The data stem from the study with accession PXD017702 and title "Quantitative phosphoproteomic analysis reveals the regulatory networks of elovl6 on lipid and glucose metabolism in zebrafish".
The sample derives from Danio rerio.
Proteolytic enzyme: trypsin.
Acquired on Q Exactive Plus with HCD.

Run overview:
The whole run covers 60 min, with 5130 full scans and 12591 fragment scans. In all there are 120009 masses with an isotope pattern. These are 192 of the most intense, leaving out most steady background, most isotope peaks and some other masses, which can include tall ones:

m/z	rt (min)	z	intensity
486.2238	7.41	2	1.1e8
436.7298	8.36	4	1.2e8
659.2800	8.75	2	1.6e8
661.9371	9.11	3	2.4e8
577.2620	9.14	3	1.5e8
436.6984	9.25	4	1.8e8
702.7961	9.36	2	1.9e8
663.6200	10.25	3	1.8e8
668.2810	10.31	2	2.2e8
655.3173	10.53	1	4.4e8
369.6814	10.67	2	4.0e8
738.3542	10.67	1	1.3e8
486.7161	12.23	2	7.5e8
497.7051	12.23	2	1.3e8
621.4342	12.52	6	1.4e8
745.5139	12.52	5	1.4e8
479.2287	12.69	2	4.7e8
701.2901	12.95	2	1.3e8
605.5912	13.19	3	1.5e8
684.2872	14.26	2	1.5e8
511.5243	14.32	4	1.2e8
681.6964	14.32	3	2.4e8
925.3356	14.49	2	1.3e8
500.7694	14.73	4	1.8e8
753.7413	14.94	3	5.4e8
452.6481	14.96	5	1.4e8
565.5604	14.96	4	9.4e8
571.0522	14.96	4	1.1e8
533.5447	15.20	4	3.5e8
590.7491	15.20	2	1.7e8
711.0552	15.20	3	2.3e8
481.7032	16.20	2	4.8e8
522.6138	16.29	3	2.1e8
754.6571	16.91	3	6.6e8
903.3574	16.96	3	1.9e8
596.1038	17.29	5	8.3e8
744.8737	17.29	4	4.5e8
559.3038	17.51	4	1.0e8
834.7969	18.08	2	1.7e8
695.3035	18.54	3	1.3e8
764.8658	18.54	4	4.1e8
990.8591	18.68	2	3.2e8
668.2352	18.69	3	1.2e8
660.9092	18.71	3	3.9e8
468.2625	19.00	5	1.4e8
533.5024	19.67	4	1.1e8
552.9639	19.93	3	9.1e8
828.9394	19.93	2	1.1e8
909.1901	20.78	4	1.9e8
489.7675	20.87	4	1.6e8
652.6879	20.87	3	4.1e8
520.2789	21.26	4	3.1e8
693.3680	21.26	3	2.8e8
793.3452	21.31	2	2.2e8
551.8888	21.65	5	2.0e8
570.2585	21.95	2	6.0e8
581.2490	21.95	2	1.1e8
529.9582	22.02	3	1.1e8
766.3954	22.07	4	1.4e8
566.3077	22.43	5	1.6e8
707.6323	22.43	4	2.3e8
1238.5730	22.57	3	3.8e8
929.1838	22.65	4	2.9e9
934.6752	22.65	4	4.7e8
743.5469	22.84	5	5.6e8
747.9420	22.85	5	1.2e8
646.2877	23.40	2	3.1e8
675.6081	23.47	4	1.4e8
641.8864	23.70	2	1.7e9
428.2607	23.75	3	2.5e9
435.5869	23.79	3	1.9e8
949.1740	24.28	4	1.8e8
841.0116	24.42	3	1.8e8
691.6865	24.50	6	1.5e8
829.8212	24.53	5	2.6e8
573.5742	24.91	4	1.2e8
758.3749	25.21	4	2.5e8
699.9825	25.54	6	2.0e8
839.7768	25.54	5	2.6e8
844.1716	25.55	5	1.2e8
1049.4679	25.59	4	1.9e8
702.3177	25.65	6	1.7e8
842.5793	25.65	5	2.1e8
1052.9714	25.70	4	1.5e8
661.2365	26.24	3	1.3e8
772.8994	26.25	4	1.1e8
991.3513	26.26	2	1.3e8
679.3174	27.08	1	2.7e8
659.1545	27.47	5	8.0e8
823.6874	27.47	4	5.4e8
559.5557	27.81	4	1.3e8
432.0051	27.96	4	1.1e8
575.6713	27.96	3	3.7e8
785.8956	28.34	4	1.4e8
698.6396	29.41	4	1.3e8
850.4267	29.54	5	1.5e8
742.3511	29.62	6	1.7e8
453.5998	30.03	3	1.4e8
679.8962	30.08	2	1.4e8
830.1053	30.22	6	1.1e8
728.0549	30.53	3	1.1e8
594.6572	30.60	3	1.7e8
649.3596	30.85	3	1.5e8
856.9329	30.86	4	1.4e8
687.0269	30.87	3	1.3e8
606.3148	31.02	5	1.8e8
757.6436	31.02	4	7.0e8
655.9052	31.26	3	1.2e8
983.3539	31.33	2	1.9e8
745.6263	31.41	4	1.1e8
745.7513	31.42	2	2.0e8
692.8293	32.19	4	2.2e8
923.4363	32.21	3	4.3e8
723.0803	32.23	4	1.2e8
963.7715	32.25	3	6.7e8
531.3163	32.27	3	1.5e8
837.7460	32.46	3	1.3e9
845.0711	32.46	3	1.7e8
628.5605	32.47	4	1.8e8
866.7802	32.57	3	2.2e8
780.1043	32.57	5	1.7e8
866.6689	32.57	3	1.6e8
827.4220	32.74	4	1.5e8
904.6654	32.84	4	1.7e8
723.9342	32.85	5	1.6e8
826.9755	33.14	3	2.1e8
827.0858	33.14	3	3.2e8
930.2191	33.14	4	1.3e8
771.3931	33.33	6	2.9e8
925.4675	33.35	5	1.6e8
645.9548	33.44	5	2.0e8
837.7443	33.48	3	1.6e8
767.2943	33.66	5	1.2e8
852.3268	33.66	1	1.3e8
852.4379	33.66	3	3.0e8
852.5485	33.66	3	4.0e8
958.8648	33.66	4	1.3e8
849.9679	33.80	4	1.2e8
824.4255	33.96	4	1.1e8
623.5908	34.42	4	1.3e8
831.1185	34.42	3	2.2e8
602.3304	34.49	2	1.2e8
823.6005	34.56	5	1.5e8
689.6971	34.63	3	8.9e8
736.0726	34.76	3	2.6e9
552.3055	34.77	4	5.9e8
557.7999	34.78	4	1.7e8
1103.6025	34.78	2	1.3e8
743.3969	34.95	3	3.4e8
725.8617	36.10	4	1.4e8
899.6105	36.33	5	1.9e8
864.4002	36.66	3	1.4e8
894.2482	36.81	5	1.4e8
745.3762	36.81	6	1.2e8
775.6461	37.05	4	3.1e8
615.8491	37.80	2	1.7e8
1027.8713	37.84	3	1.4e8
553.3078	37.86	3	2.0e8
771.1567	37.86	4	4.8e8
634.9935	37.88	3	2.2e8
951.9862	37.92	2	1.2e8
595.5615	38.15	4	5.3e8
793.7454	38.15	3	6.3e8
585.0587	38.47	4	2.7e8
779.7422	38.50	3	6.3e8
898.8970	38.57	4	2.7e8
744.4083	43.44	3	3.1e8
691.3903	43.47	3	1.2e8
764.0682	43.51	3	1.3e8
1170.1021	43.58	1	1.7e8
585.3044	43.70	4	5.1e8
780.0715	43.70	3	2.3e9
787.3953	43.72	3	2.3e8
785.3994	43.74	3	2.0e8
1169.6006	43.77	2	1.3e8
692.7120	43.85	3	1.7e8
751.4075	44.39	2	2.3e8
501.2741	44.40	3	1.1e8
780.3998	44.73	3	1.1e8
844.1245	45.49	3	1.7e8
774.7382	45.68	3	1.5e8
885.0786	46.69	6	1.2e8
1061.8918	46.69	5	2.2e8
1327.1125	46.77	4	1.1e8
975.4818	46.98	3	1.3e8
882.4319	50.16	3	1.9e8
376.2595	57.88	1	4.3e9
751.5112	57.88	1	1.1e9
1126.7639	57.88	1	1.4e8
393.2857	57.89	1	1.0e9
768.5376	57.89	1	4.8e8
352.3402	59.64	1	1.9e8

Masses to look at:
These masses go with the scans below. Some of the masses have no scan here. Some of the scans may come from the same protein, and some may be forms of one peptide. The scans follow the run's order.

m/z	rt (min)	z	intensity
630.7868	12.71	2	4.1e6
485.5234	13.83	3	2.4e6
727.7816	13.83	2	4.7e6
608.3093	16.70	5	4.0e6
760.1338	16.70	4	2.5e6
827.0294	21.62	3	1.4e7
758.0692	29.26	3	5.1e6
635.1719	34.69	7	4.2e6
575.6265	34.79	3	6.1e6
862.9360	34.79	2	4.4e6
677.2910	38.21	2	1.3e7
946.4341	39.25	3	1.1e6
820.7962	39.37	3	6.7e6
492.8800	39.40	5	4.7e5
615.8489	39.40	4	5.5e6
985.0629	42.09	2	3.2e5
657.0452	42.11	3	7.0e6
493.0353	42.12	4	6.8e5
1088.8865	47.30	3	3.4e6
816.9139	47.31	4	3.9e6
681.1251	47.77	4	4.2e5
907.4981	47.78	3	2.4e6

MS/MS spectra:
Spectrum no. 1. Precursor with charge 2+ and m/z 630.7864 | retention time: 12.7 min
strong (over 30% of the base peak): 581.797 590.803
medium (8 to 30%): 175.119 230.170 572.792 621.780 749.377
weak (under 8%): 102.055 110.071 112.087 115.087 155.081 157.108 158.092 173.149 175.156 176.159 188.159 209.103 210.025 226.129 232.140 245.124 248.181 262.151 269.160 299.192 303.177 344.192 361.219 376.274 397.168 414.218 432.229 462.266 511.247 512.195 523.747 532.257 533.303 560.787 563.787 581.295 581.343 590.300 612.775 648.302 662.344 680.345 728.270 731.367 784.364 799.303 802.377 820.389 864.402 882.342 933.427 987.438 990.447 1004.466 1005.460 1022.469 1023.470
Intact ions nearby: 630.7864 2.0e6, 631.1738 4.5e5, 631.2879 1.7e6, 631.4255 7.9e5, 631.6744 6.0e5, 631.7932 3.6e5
Candidate: (tmt)-S(ph)DSEATVSR
How sure: 99%
Fragment annotation:
102.055  imm(E)
112.087  imm(R-NH3)
157.108  y1-H2O
158.092  y1-NH3
175.119  y1
230.170  cleaved tag
245.124  y2-NH3
262.151  y2
344.192  y3-NH3
361.219  y3
397.168  b1
414.218  b2-H3PO4
462.266  y4
512.195  b2
533.303  y5
581.797  prec-H3PO4++
621.780  prec-H2O++
662.344  y6
728.270  b4
731.367  y7-H2O
749.377  y7
799.303  b5
802.377  b6-H3PO4
864.402  y8
882.342  b6-H2O

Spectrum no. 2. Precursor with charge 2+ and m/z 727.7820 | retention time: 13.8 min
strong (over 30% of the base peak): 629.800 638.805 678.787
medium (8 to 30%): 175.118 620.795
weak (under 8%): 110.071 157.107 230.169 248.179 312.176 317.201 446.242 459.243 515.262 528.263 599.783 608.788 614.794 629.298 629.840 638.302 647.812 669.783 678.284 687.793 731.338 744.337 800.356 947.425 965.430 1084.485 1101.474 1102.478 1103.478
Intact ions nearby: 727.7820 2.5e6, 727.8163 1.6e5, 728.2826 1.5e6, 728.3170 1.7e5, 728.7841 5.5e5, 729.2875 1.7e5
Candidate: (tmt)-SES(ph)SES(ph)FHR
How sure: 95%
Fragment annotation:
110.071  imm(H)
157.107  y1-H2O
175.118  y1
230.169  cleaved tag
312.176  y2
317.201  b1
446.242  b2
459.243  y3
515.262  b3-H3PO4
528.263  y4-H3PO4
678.787  prec-H3PO4++
731.338  b5-H3PO4
744.337  y6-H3PO4

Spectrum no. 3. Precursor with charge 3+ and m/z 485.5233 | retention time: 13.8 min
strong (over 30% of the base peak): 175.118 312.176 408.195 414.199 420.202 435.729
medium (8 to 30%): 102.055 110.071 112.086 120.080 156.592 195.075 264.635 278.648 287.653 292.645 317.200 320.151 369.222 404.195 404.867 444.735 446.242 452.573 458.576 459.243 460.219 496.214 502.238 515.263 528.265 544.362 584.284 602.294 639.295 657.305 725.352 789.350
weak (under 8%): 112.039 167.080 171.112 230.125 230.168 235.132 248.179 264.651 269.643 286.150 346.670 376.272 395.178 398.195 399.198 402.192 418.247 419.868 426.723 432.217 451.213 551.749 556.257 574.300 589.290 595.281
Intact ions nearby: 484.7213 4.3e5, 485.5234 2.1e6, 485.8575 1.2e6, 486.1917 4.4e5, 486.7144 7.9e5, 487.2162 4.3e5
Same neutral mass as scan 2, at another charge and at about the same time. A modification may sit on another residue here, which would move the fragments between the two sites. The peaks in common include scan 2's b1, b2, y1, y2 and y3.
Candidate: (tmt)-SESS(ph)ES(ph)FHR
How sure: 55%
Other contenders: (tmt)-SES(ph)SES(ph)FHR (prob. 45%)
Positional isomers that this scan does not fully resolve.
Fragment annotation (best match):
102.055  imm(E)
110.071  imm(H)
112.086  imm(R-NH3)
120.080  imm(F)
156.592  y2++
175.118  y1
230.125  y3++
230.168  cleaved tag
264.635  y4-H3PO4++
312.176  y2
317.200  b1
418.247  a2
446.242  b2
459.243  y3
515.263  b3-H2O
528.265  y4-H3PO4
602.294  b4-H3PO4
657.305  y5-H3PO4

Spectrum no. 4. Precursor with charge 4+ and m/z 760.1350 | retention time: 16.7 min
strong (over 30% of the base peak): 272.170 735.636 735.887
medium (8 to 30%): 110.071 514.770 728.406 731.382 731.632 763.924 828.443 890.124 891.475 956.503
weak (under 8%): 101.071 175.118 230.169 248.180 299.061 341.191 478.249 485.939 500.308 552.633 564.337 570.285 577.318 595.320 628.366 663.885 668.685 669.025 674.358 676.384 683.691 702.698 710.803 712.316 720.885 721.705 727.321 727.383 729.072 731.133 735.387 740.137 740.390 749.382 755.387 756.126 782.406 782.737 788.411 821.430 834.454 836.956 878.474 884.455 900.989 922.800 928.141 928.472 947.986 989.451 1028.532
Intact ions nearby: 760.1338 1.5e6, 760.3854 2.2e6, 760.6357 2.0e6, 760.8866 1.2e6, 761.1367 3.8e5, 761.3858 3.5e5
Candidate: (tmt)-HK(tmt)FQQQAEAEQQHGGTVVHS(ph)PR
How sure: 99%
Fragment annotation:
101.071  imm(Q)
110.071  imm(H)
175.118  y1
230.169  cleaved tag
272.170  y2
341.191  y3-H3PO4
478.249  y4-H3PO4
485.939  b8+++
500.308  b4++
514.770  y10-H3PO4++
552.633  b10+++
564.337  b5++
577.318  y5-H3PO4
595.320  b11+++
628.366  b6++
663.885  b7++
676.384  y6-H3PO4
683.691  b13+++
702.698  b14+++
721.705  b15+++
728.406  b8++
735.636  prec-H3PO4++++
735.887  prec-H3PO4++++ M+1
755.387  b16+++
763.924  b9++
788.411  b17+++
821.430  b18+++
828.443  b10++
834.454  y8-H3PO4
891.475  y9-H3PO4
947.986  b12-NH3++
956.503  b12++
989.451  y9
1028.532  y10-H3PO4

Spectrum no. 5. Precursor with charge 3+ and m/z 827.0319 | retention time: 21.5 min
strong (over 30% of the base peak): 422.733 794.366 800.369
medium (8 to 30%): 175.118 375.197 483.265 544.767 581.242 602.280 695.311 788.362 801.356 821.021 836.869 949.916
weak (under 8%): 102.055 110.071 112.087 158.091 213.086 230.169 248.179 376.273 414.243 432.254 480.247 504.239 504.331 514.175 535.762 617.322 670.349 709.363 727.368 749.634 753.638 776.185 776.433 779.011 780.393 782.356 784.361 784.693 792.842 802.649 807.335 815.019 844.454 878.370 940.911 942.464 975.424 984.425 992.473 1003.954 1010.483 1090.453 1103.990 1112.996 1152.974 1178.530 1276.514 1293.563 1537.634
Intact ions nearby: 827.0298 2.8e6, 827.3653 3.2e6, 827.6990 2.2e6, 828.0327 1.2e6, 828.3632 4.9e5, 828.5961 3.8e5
Candidate: no reliable match

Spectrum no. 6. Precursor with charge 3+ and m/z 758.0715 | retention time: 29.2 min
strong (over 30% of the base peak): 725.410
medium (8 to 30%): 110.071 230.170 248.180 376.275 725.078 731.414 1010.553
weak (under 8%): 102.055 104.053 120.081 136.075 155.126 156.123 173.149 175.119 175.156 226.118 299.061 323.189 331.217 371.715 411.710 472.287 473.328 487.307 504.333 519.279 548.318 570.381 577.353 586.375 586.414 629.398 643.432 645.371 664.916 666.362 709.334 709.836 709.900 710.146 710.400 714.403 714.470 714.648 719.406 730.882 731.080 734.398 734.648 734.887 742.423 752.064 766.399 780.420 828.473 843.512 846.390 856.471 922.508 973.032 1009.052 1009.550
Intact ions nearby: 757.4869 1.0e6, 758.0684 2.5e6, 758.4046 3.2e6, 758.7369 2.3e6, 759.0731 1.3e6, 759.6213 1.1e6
Candidate: (tmt)-TGMGS(ph)GGSAGK(tmt)EAGPLK(tmt)
How sure: 55%
Other contenders: (tmt)-TGMGSGGS(ph)AGK(tmt)EAGPLK(tmt) (prob. 40%)
Positional isomers that this scan does not fully resolve.
Fragment annotation (best match):
102.055  imm(E)
104.053  imm(M)
226.118  int. AGP
230.170  cleaved tag
331.217  b1
376.275  y1
519.279  b3
586.414  y3
629.398  y8++
643.432  y4
664.916  y9++
666.362  b11-H3PO4++
714.470  y5
725.410  prec-H3PO4+++
730.882  b12-H3PO4++
752.064  prec-H2O+++
766.399  b13-H3PO4++
828.473  y14-H3PO4++
843.512  y6
846.390  b8-H3PO4
922.508  y16-H3PO4++

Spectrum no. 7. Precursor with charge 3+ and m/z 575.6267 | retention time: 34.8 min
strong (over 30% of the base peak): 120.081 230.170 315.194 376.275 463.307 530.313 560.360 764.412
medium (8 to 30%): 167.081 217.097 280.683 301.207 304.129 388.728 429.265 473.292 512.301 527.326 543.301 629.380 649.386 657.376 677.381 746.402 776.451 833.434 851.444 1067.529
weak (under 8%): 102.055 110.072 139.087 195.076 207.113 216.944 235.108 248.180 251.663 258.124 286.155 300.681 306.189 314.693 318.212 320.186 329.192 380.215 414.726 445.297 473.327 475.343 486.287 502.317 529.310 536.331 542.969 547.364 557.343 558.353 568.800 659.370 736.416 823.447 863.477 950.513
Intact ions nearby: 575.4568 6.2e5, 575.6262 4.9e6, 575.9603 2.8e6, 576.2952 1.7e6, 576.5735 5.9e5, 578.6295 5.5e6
Candidate: (tmt)-AQTFSSFS(ph)PSK(tmt)
How sure: 99%
Fragment annotation:
120.081  imm(F)
207.113  int. FS-CO
217.097  int. FS-H2O
230.170  cleaved tag
235.108  int. FS
280.683  y3++
301.207  b1
315.194  y4-H3PO4++
376.275  y1
388.728  y5-H3PO4++
429.265  b2
445.297  y2-H2O
463.307  y2
502.317  a3
512.301  b3-H2O
530.313  b3
542.969  prec-H3PO4+++
543.301  prec-H3PO4+++ M+1
560.360  y3
629.380  y4-H3PO4
649.386  a4
659.370  b4-H2O
677.381  b4
736.416  a5
746.402  b5-H2O
764.412  b5
776.451  y5-H3PO4
823.447  a6
833.434  b6-H2O
851.444  b6
863.477  y6-H3PO4
950.513  y7-H3PO4
1067.529  b8-H3PO4

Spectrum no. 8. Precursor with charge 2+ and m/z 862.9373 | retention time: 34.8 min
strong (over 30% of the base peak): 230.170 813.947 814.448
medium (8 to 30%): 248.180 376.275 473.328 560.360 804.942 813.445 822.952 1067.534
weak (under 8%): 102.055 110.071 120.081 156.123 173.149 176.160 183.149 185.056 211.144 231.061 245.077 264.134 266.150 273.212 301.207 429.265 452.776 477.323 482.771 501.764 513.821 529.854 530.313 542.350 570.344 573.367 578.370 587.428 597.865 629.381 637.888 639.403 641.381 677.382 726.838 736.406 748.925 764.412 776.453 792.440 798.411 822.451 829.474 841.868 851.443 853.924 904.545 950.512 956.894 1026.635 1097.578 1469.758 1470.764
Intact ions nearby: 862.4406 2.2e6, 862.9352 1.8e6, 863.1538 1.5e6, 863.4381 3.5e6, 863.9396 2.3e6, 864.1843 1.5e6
Same neutral mass as scan 7, in a different charge state and at about the same time. Shared peaks include scan 7's b1, b2, b3, b4, b5, b6, y1 and y3.
Candidate: (tmt)-AQTFSSFS(ph)PSK(tmt)
How sure: 99%
Fragment annotation:
120.081  imm(F)
230.170  cleaved tag
273.212  a1
301.207  b1
376.275  y1
429.265  b2
530.313  b3
542.350  y3-H2O
560.360  y3
629.381  y4-H3PO4
677.382  b4
764.412  b5
776.453  y5-H3PO4
813.947  prec-H3PO4++
814.448  prec-H3PO4++ M+1
851.443  b6
853.924  prec-H2O++
950.512  y7-H3PO4
1067.534  b8-H3PO4
1097.578  y8-H3PO4

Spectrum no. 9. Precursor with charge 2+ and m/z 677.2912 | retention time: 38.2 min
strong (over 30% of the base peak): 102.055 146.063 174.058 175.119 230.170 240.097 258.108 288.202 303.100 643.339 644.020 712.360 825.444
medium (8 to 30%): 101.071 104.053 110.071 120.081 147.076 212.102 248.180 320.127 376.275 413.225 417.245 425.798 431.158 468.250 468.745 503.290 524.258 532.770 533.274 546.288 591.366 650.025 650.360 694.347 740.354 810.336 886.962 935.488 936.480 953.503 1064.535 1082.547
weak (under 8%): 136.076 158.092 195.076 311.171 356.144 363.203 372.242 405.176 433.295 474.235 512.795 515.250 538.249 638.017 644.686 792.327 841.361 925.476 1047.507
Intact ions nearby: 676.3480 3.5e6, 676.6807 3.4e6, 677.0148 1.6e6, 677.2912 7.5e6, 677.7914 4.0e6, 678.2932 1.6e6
Candidate: (ac)-MEQLS(ph)PEEIR
How sure: 99%
Fragment annotation:
101.071  imm(Q)
102.055  imm(E)
104.053  imm(M)
146.063  a1
158.092  y1-NH3
174.058  b1
175.119  y1
240.097  int. EQ-H2O
258.108  int. EQ
288.202  y2
303.100  b2
356.144  int. PEE
413.225  y7-H3PO4++
417.245  y3
431.158  b3
546.288  y4
643.339  y5
712.360  y6-H3PO4
792.327  y6-H2O
810.336  y6
825.444  y7-H3PO4
953.503  y8-H3PO4
1082.547  y9-H3PO4

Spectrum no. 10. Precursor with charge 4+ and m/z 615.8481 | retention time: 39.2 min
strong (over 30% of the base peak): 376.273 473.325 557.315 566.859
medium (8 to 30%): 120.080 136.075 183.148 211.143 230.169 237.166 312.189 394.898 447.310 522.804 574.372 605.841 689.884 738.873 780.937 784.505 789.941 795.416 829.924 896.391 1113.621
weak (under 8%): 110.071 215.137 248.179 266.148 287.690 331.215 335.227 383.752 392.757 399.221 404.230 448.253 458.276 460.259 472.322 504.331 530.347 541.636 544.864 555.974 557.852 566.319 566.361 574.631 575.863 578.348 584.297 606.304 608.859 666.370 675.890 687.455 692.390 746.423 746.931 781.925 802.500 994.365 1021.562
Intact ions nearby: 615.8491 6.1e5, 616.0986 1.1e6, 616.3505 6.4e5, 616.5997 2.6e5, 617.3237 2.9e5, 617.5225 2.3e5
Candidate: (tmt)-DVAGK(tmt)DS(ph)PPAISPLTPK(tmt)
How sure: 99%
Fragment annotation:
183.148  int. PL-CO
211.143  int. PL
215.137  int. LT
230.169  cleaved tag
237.166  y2++
266.148  int. PPA
287.690  y3++
312.189  int. PLT
335.227  y4-H2O++
376.273  y1
383.752  y5-H2O++
392.757  y5++
399.221  int. SPLT
473.325  y2
522.804  b6++
557.315  b7-H3PO4++
574.372  y3
605.841  b8-H3PO4++
606.304  b7++
687.455  y4
689.884  b10-H3PO4++
738.873  b10++
746.423  b11-H3PO4++
746.931  b11-H3PO4++ M+1
784.505  y5
789.941  b12-H3PO4++
795.416  b11++
829.924  b12-H2O++
1113.621  b7-H3PO4

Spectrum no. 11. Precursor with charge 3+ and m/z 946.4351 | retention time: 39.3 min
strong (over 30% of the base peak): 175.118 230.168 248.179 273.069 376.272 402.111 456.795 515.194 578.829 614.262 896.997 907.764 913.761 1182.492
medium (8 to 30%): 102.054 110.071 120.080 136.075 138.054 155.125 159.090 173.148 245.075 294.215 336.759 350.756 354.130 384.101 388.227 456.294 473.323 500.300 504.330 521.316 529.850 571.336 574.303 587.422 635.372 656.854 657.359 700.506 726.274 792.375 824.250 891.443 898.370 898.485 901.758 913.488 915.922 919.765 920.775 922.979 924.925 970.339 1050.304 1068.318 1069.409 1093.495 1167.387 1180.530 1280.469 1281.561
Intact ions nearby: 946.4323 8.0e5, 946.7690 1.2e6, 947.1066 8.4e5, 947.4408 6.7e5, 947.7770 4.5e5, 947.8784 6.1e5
Candidate: (tmt)-K(tmt)LPDEDS(ph)SC(cam)SSSDVSMWVNR
How sure: 50%
Other contenders: (tmt)-K(tmt)LPDEDSS(ph)C(cam)SSSDVSMWVNR (prob. 40%); (tmt)-K(tmt)LPDEDSSC(cam)S(ph)SSDVSMWVNR (prob. 5%)
Positional isomers that this scan does not fully resolve.
Fragment annotation (best match):
102.054  imm(E)
159.090  imm(W)
175.118  y1
230.168  cleaved tag
294.215  b1++
350.756  b2++
388.227  y3
456.795  b4++
521.316  b5++
574.303  y4
578.829  b6++
587.422  b1
656.854  b8-H3PO4++
657.359  b8-H3PO4++ M+1
700.506  b2
792.375  y6
891.443  y7
913.761  prec-H3PO4+++
924.925  b13-H3PO4++
1093.495  y9
1180.530  y10

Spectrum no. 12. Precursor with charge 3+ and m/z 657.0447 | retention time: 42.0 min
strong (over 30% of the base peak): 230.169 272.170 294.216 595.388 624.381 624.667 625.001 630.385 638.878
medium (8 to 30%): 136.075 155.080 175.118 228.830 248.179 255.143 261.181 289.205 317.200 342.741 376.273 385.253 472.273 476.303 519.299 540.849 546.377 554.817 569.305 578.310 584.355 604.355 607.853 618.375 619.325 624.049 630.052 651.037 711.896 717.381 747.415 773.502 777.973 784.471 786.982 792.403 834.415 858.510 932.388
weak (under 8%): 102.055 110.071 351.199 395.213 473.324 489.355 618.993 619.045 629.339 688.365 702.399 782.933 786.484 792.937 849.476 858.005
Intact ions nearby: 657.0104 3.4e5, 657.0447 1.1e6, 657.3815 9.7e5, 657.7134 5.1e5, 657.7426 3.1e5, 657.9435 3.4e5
Candidate: (tmt)-SPGILSPGIRS(ph)PIIPR
How sure: 90%
Fragment annotation:
175.118  y1
230.169  cleaved tag
255.143  y2-NH3
272.170  y2
289.205  a1
317.200  b1
385.253  y3
584.355  b4
595.388  y5
624.381  prec-H3PO4+++
638.878  b11-H3PO4++
651.037  prec-H2O+++
777.973  y15-H3PO4++
784.471  b6
792.937  b13++
849.476  b14++

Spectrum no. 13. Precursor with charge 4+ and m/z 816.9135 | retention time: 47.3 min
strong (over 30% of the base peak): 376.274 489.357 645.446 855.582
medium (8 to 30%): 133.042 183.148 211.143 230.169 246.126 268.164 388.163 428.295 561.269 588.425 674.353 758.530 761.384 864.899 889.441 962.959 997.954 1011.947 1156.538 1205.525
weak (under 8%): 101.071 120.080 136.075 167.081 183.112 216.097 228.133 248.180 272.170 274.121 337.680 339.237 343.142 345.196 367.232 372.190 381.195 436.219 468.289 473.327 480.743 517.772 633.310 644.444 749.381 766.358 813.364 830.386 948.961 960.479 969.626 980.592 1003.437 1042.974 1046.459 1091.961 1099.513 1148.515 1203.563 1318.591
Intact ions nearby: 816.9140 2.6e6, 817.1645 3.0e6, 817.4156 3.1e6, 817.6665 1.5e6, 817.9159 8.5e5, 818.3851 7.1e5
Candidate: (tmt)-DSELSQAQDDGRQS(ph)PVC(cam)LNPLGVLK(tmt)
How sure: 99%
Fragment annotation:
101.071  imm(Q)
133.042  imm(C(cam))
183.148  int. PL-CO
211.143  int. PL
216.097  int. SQ
228.133  int. LN
230.169  cleaved tag
246.126  int. C(cam)L-CO
268.164  int. PLG
274.121  int. C(cam)L
345.196  b1
367.232  int. PLGV
376.274  y1
388.163  int. C(cam)LN
428.295  y6++
489.357  y2
561.269  b3
588.425  y3
645.446  y4
674.353  b4
758.530  y5
761.384  b5
766.358  b12++
830.386  b13++
855.582  y6
864.899  b14-H3PO4++
889.441  b6
960.479  b7
962.959  b16-H3PO4++
969.626  y7
1003.437  b16-NH3++
1011.947  b16++
1042.974  b17-H3PO4++
1091.961  b17++
1099.513  b18-H3PO4++
1156.538  b19-H3PO4++
1203.563  b9
1205.525  b19++
1318.591  b10

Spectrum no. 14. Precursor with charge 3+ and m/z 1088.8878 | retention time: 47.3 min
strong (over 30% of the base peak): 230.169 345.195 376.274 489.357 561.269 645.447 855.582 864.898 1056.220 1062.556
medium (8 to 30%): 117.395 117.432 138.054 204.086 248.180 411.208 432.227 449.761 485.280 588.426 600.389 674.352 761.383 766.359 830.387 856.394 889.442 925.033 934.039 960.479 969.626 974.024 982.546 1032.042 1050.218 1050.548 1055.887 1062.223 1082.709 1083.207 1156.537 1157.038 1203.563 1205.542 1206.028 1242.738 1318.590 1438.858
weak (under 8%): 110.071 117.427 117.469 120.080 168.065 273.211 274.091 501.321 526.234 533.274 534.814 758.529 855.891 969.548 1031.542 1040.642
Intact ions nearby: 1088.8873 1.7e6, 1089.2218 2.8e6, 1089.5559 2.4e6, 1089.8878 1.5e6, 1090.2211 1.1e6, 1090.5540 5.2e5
Same neutral mass as scan 13, at another charge and at about the same time. Recurring here: that scan's b13++, y1, y2, y3, y4, y5, y6 and y7.
Candidate: (tmt)-DSELSQAQDDGRQS(ph)PVC(cam)LNPLGVLK(tmt)
How sure: 99%
Fragment annotation:
230.169  cleaved tag
345.195  b1
376.274  y1
432.227  b2
489.357  y2
533.274  a3
561.269  b3
588.426  y3
645.447  y4
674.352  b4
758.529  y5
761.383  b5
766.359  b12++
830.387  b13++
855.582  y6
864.898  b14-H3PO4++
889.442  b6
925.033  y15-H3PO4++
960.479  b7
969.626  y7
974.024  y15++
982.546  y16-H3PO4++
1031.542  y16++
1032.042  y16++ M+1
1056.220  prec-H3PO4+++
1082.709  y8
1083.207  prec-NH3+++
1156.537  b19-H3PO4++
1157.038  b19-H3PO4++ M+1
1203.563  b9
1242.738  y9
1318.590  b10
1438.858  y11

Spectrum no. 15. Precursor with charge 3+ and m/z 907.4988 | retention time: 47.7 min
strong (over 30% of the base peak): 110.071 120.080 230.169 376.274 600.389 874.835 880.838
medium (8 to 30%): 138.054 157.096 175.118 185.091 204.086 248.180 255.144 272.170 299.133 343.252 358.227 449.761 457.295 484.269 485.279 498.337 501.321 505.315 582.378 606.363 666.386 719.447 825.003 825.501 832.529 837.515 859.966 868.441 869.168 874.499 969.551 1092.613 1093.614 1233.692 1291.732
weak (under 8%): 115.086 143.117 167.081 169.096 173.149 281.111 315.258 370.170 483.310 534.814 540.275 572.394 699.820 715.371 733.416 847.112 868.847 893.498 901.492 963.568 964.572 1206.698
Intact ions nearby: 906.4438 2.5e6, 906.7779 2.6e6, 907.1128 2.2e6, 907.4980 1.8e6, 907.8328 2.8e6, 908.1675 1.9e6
Candidate: (tmt)-QGS(ph)FTIEK(tmt)PSGNVPIELIPR
How sure: 80%
Other contenders: (tmt)-QGSFT(ph)IEK(tmt)PSGNVPIELIPR (prob. 5%)
Positional isomers that this scan does not fully resolve.
Fragment annotation (best match):
120.080  imm(F)
175.118  y1
230.169  cleaved tag
255.144  y2-NH3
272.170  y2
358.227  b1
484.269  b3-H3PO4
498.337  y4
582.378  int. IEK(tmt)-H2O
600.389  int. IEK(tmt)
666.386  b8-H3PO4++
715.371  b8++
825.003  y13++
825.501  y13++ M+1
837.515  y7
874.835  prec-H3PO4+++
893.498  b13-H3PO4++
901.492  prec-H2O+++
1291.732  y12

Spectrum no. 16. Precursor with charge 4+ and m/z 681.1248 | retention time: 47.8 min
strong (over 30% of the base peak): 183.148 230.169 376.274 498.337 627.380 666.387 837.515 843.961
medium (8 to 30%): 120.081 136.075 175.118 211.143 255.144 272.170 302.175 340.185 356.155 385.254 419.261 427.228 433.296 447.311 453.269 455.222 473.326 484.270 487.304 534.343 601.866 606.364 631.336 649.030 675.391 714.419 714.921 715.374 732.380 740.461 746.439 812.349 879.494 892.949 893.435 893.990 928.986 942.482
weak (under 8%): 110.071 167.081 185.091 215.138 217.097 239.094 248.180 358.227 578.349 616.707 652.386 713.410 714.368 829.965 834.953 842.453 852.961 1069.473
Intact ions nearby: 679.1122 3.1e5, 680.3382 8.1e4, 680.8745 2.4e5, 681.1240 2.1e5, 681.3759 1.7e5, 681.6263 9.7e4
Candidate: (tmt)-QGS(ph)FTIEK(tmt)PSGNVPIELIPR via the M+1 peak
How sure: 95%
Fragment annotation:
120.081  imm(F)
167.081  int. PS-H2O
175.118  y1
183.148  int. PI-CO
185.091  int. PS
211.143  int. PI
215.138  int. TI
230.169  cleaved tag
255.144  y2-NH3
272.170  y2
340.185  int. PIE
356.155  int. PSGN
358.227  b1
385.254  y3
419.261  y7++
453.269  int. PIEL
455.222  int. PSGNV
484.270  b3-H3PO4
487.304  int. EK(tmt)
498.337  y4
627.380  y5
631.336  b4-H3PO4
666.387  b8-H3PO4++
715.374  b8++
732.380  b5-H3PO4
740.461  y6
812.349  b5-H2O
837.515  y7
843.961  b12-H3PO4++
892.949  b12++
942.482  b13++

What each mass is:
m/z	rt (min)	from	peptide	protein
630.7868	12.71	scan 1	(tmt)-S(ph)DSEATVSR	cep170aa
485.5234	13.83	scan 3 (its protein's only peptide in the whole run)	(tmt)-SESS(ph)ES(ph)FHR (site uncertain)	eps15 (rests on one peptide)
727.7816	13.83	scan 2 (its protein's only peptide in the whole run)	(tmt)-SES(ph)SES(ph)FHR	eps15 (rests on one peptide)
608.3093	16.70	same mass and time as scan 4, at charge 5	(tmt)-HK(tmt)FQQQAEAEQQHGGTVVHS(ph)PR	cttnbp2nlb
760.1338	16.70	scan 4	(tmt)-HK(tmt)FQQQAEAEQQHGGTVVHS(ph)PR	cttnbp2nlb
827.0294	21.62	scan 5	unlabelled	-
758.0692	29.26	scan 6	(tmt)-TGMGS(ph)GGSAGK(tmt)EAGPLK(tmt) (site uncertain)	a variant or close relative of c2cd5
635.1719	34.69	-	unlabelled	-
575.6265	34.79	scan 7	(tmt)-AQTFSSFS(ph)PSK(tmt)	c2cd5
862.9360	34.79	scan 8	(tmt)-AQTFSSFS(ph)PSK(tmt)	c2cd5
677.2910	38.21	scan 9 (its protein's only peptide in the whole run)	(ac)-MEQLS(ph)PEEIR	ube4b (rests on one peptide)
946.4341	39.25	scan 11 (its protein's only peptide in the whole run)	(tmt)-K(tmt)LPDEDS(ph)SC(cam)SSSDVSMWVNR (site uncertain)	stag2a (rests on one peptide)
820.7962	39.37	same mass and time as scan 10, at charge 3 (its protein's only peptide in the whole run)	(tmt)-DVAGK(tmt)DS(ph)PPAISPLTPK(tmt)	ahcyl2b (rests on one peptide)
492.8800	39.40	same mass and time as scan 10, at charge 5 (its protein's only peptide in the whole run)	(tmt)-DVAGK(tmt)DS(ph)PPAISPLTPK(tmt)	ahcyl2b (rests on one peptide)
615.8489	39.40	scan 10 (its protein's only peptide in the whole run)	(tmt)-DVAGK(tmt)DS(ph)PPAISPLTPK(tmt)	ahcyl2b (rests on one peptide)
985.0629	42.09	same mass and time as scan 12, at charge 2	(tmt)-SPGILSPGIRS(ph)PIIPR	cttnbp2nlb
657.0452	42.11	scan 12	(tmt)-SPGILSPGIRS(ph)PIIPR	cttnbp2nlb
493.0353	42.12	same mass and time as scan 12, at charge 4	(tmt)-SPGILSPGIRS(ph)PIIPR	cttnbp2nlb
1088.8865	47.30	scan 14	(tmt)-DSELSQAQDDGRQS(ph)PVC(cam)LNPLGVLK(tmt)	cttnbp2nlb
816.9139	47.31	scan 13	(tmt)-DSELSQAQDDGRQS(ph)PVC(cam)LNPLGVLK(tmt)	cttnbp2nlb
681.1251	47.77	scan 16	(tmt)-QGS(ph)FTIEK(tmt)PSGNVPIELIPR via the M+1 peak	cep170aa
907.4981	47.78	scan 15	(tmt)-QGS(ph)FTIEK(tmt)PSGNVPIELIPR (site uncertain)	cep170aa

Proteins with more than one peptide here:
- Scans 1, 15 and 16: 2 peptides of Centrosomal protein of 170 kDa isoform X1 (cep170aa, A0AC58H4C3). These scans cover residues 756-775 and 1062-1070 of its 1505 residues.
- Scans 4, 12, 13 and 14: 3 peptides of CTTNBP2 N-terminal like b isoform 2 (cttnbp2nlb, A0AB40E9R1). These scans cover residues 84-108, 439-460 and 525-540 of its 599 residues.
- Scans 6, 7 and 8: 2 peptides of C2 domain-containing protein 5 isoform X2 (c2cd5, A0AC58HST3) or of its close relatives.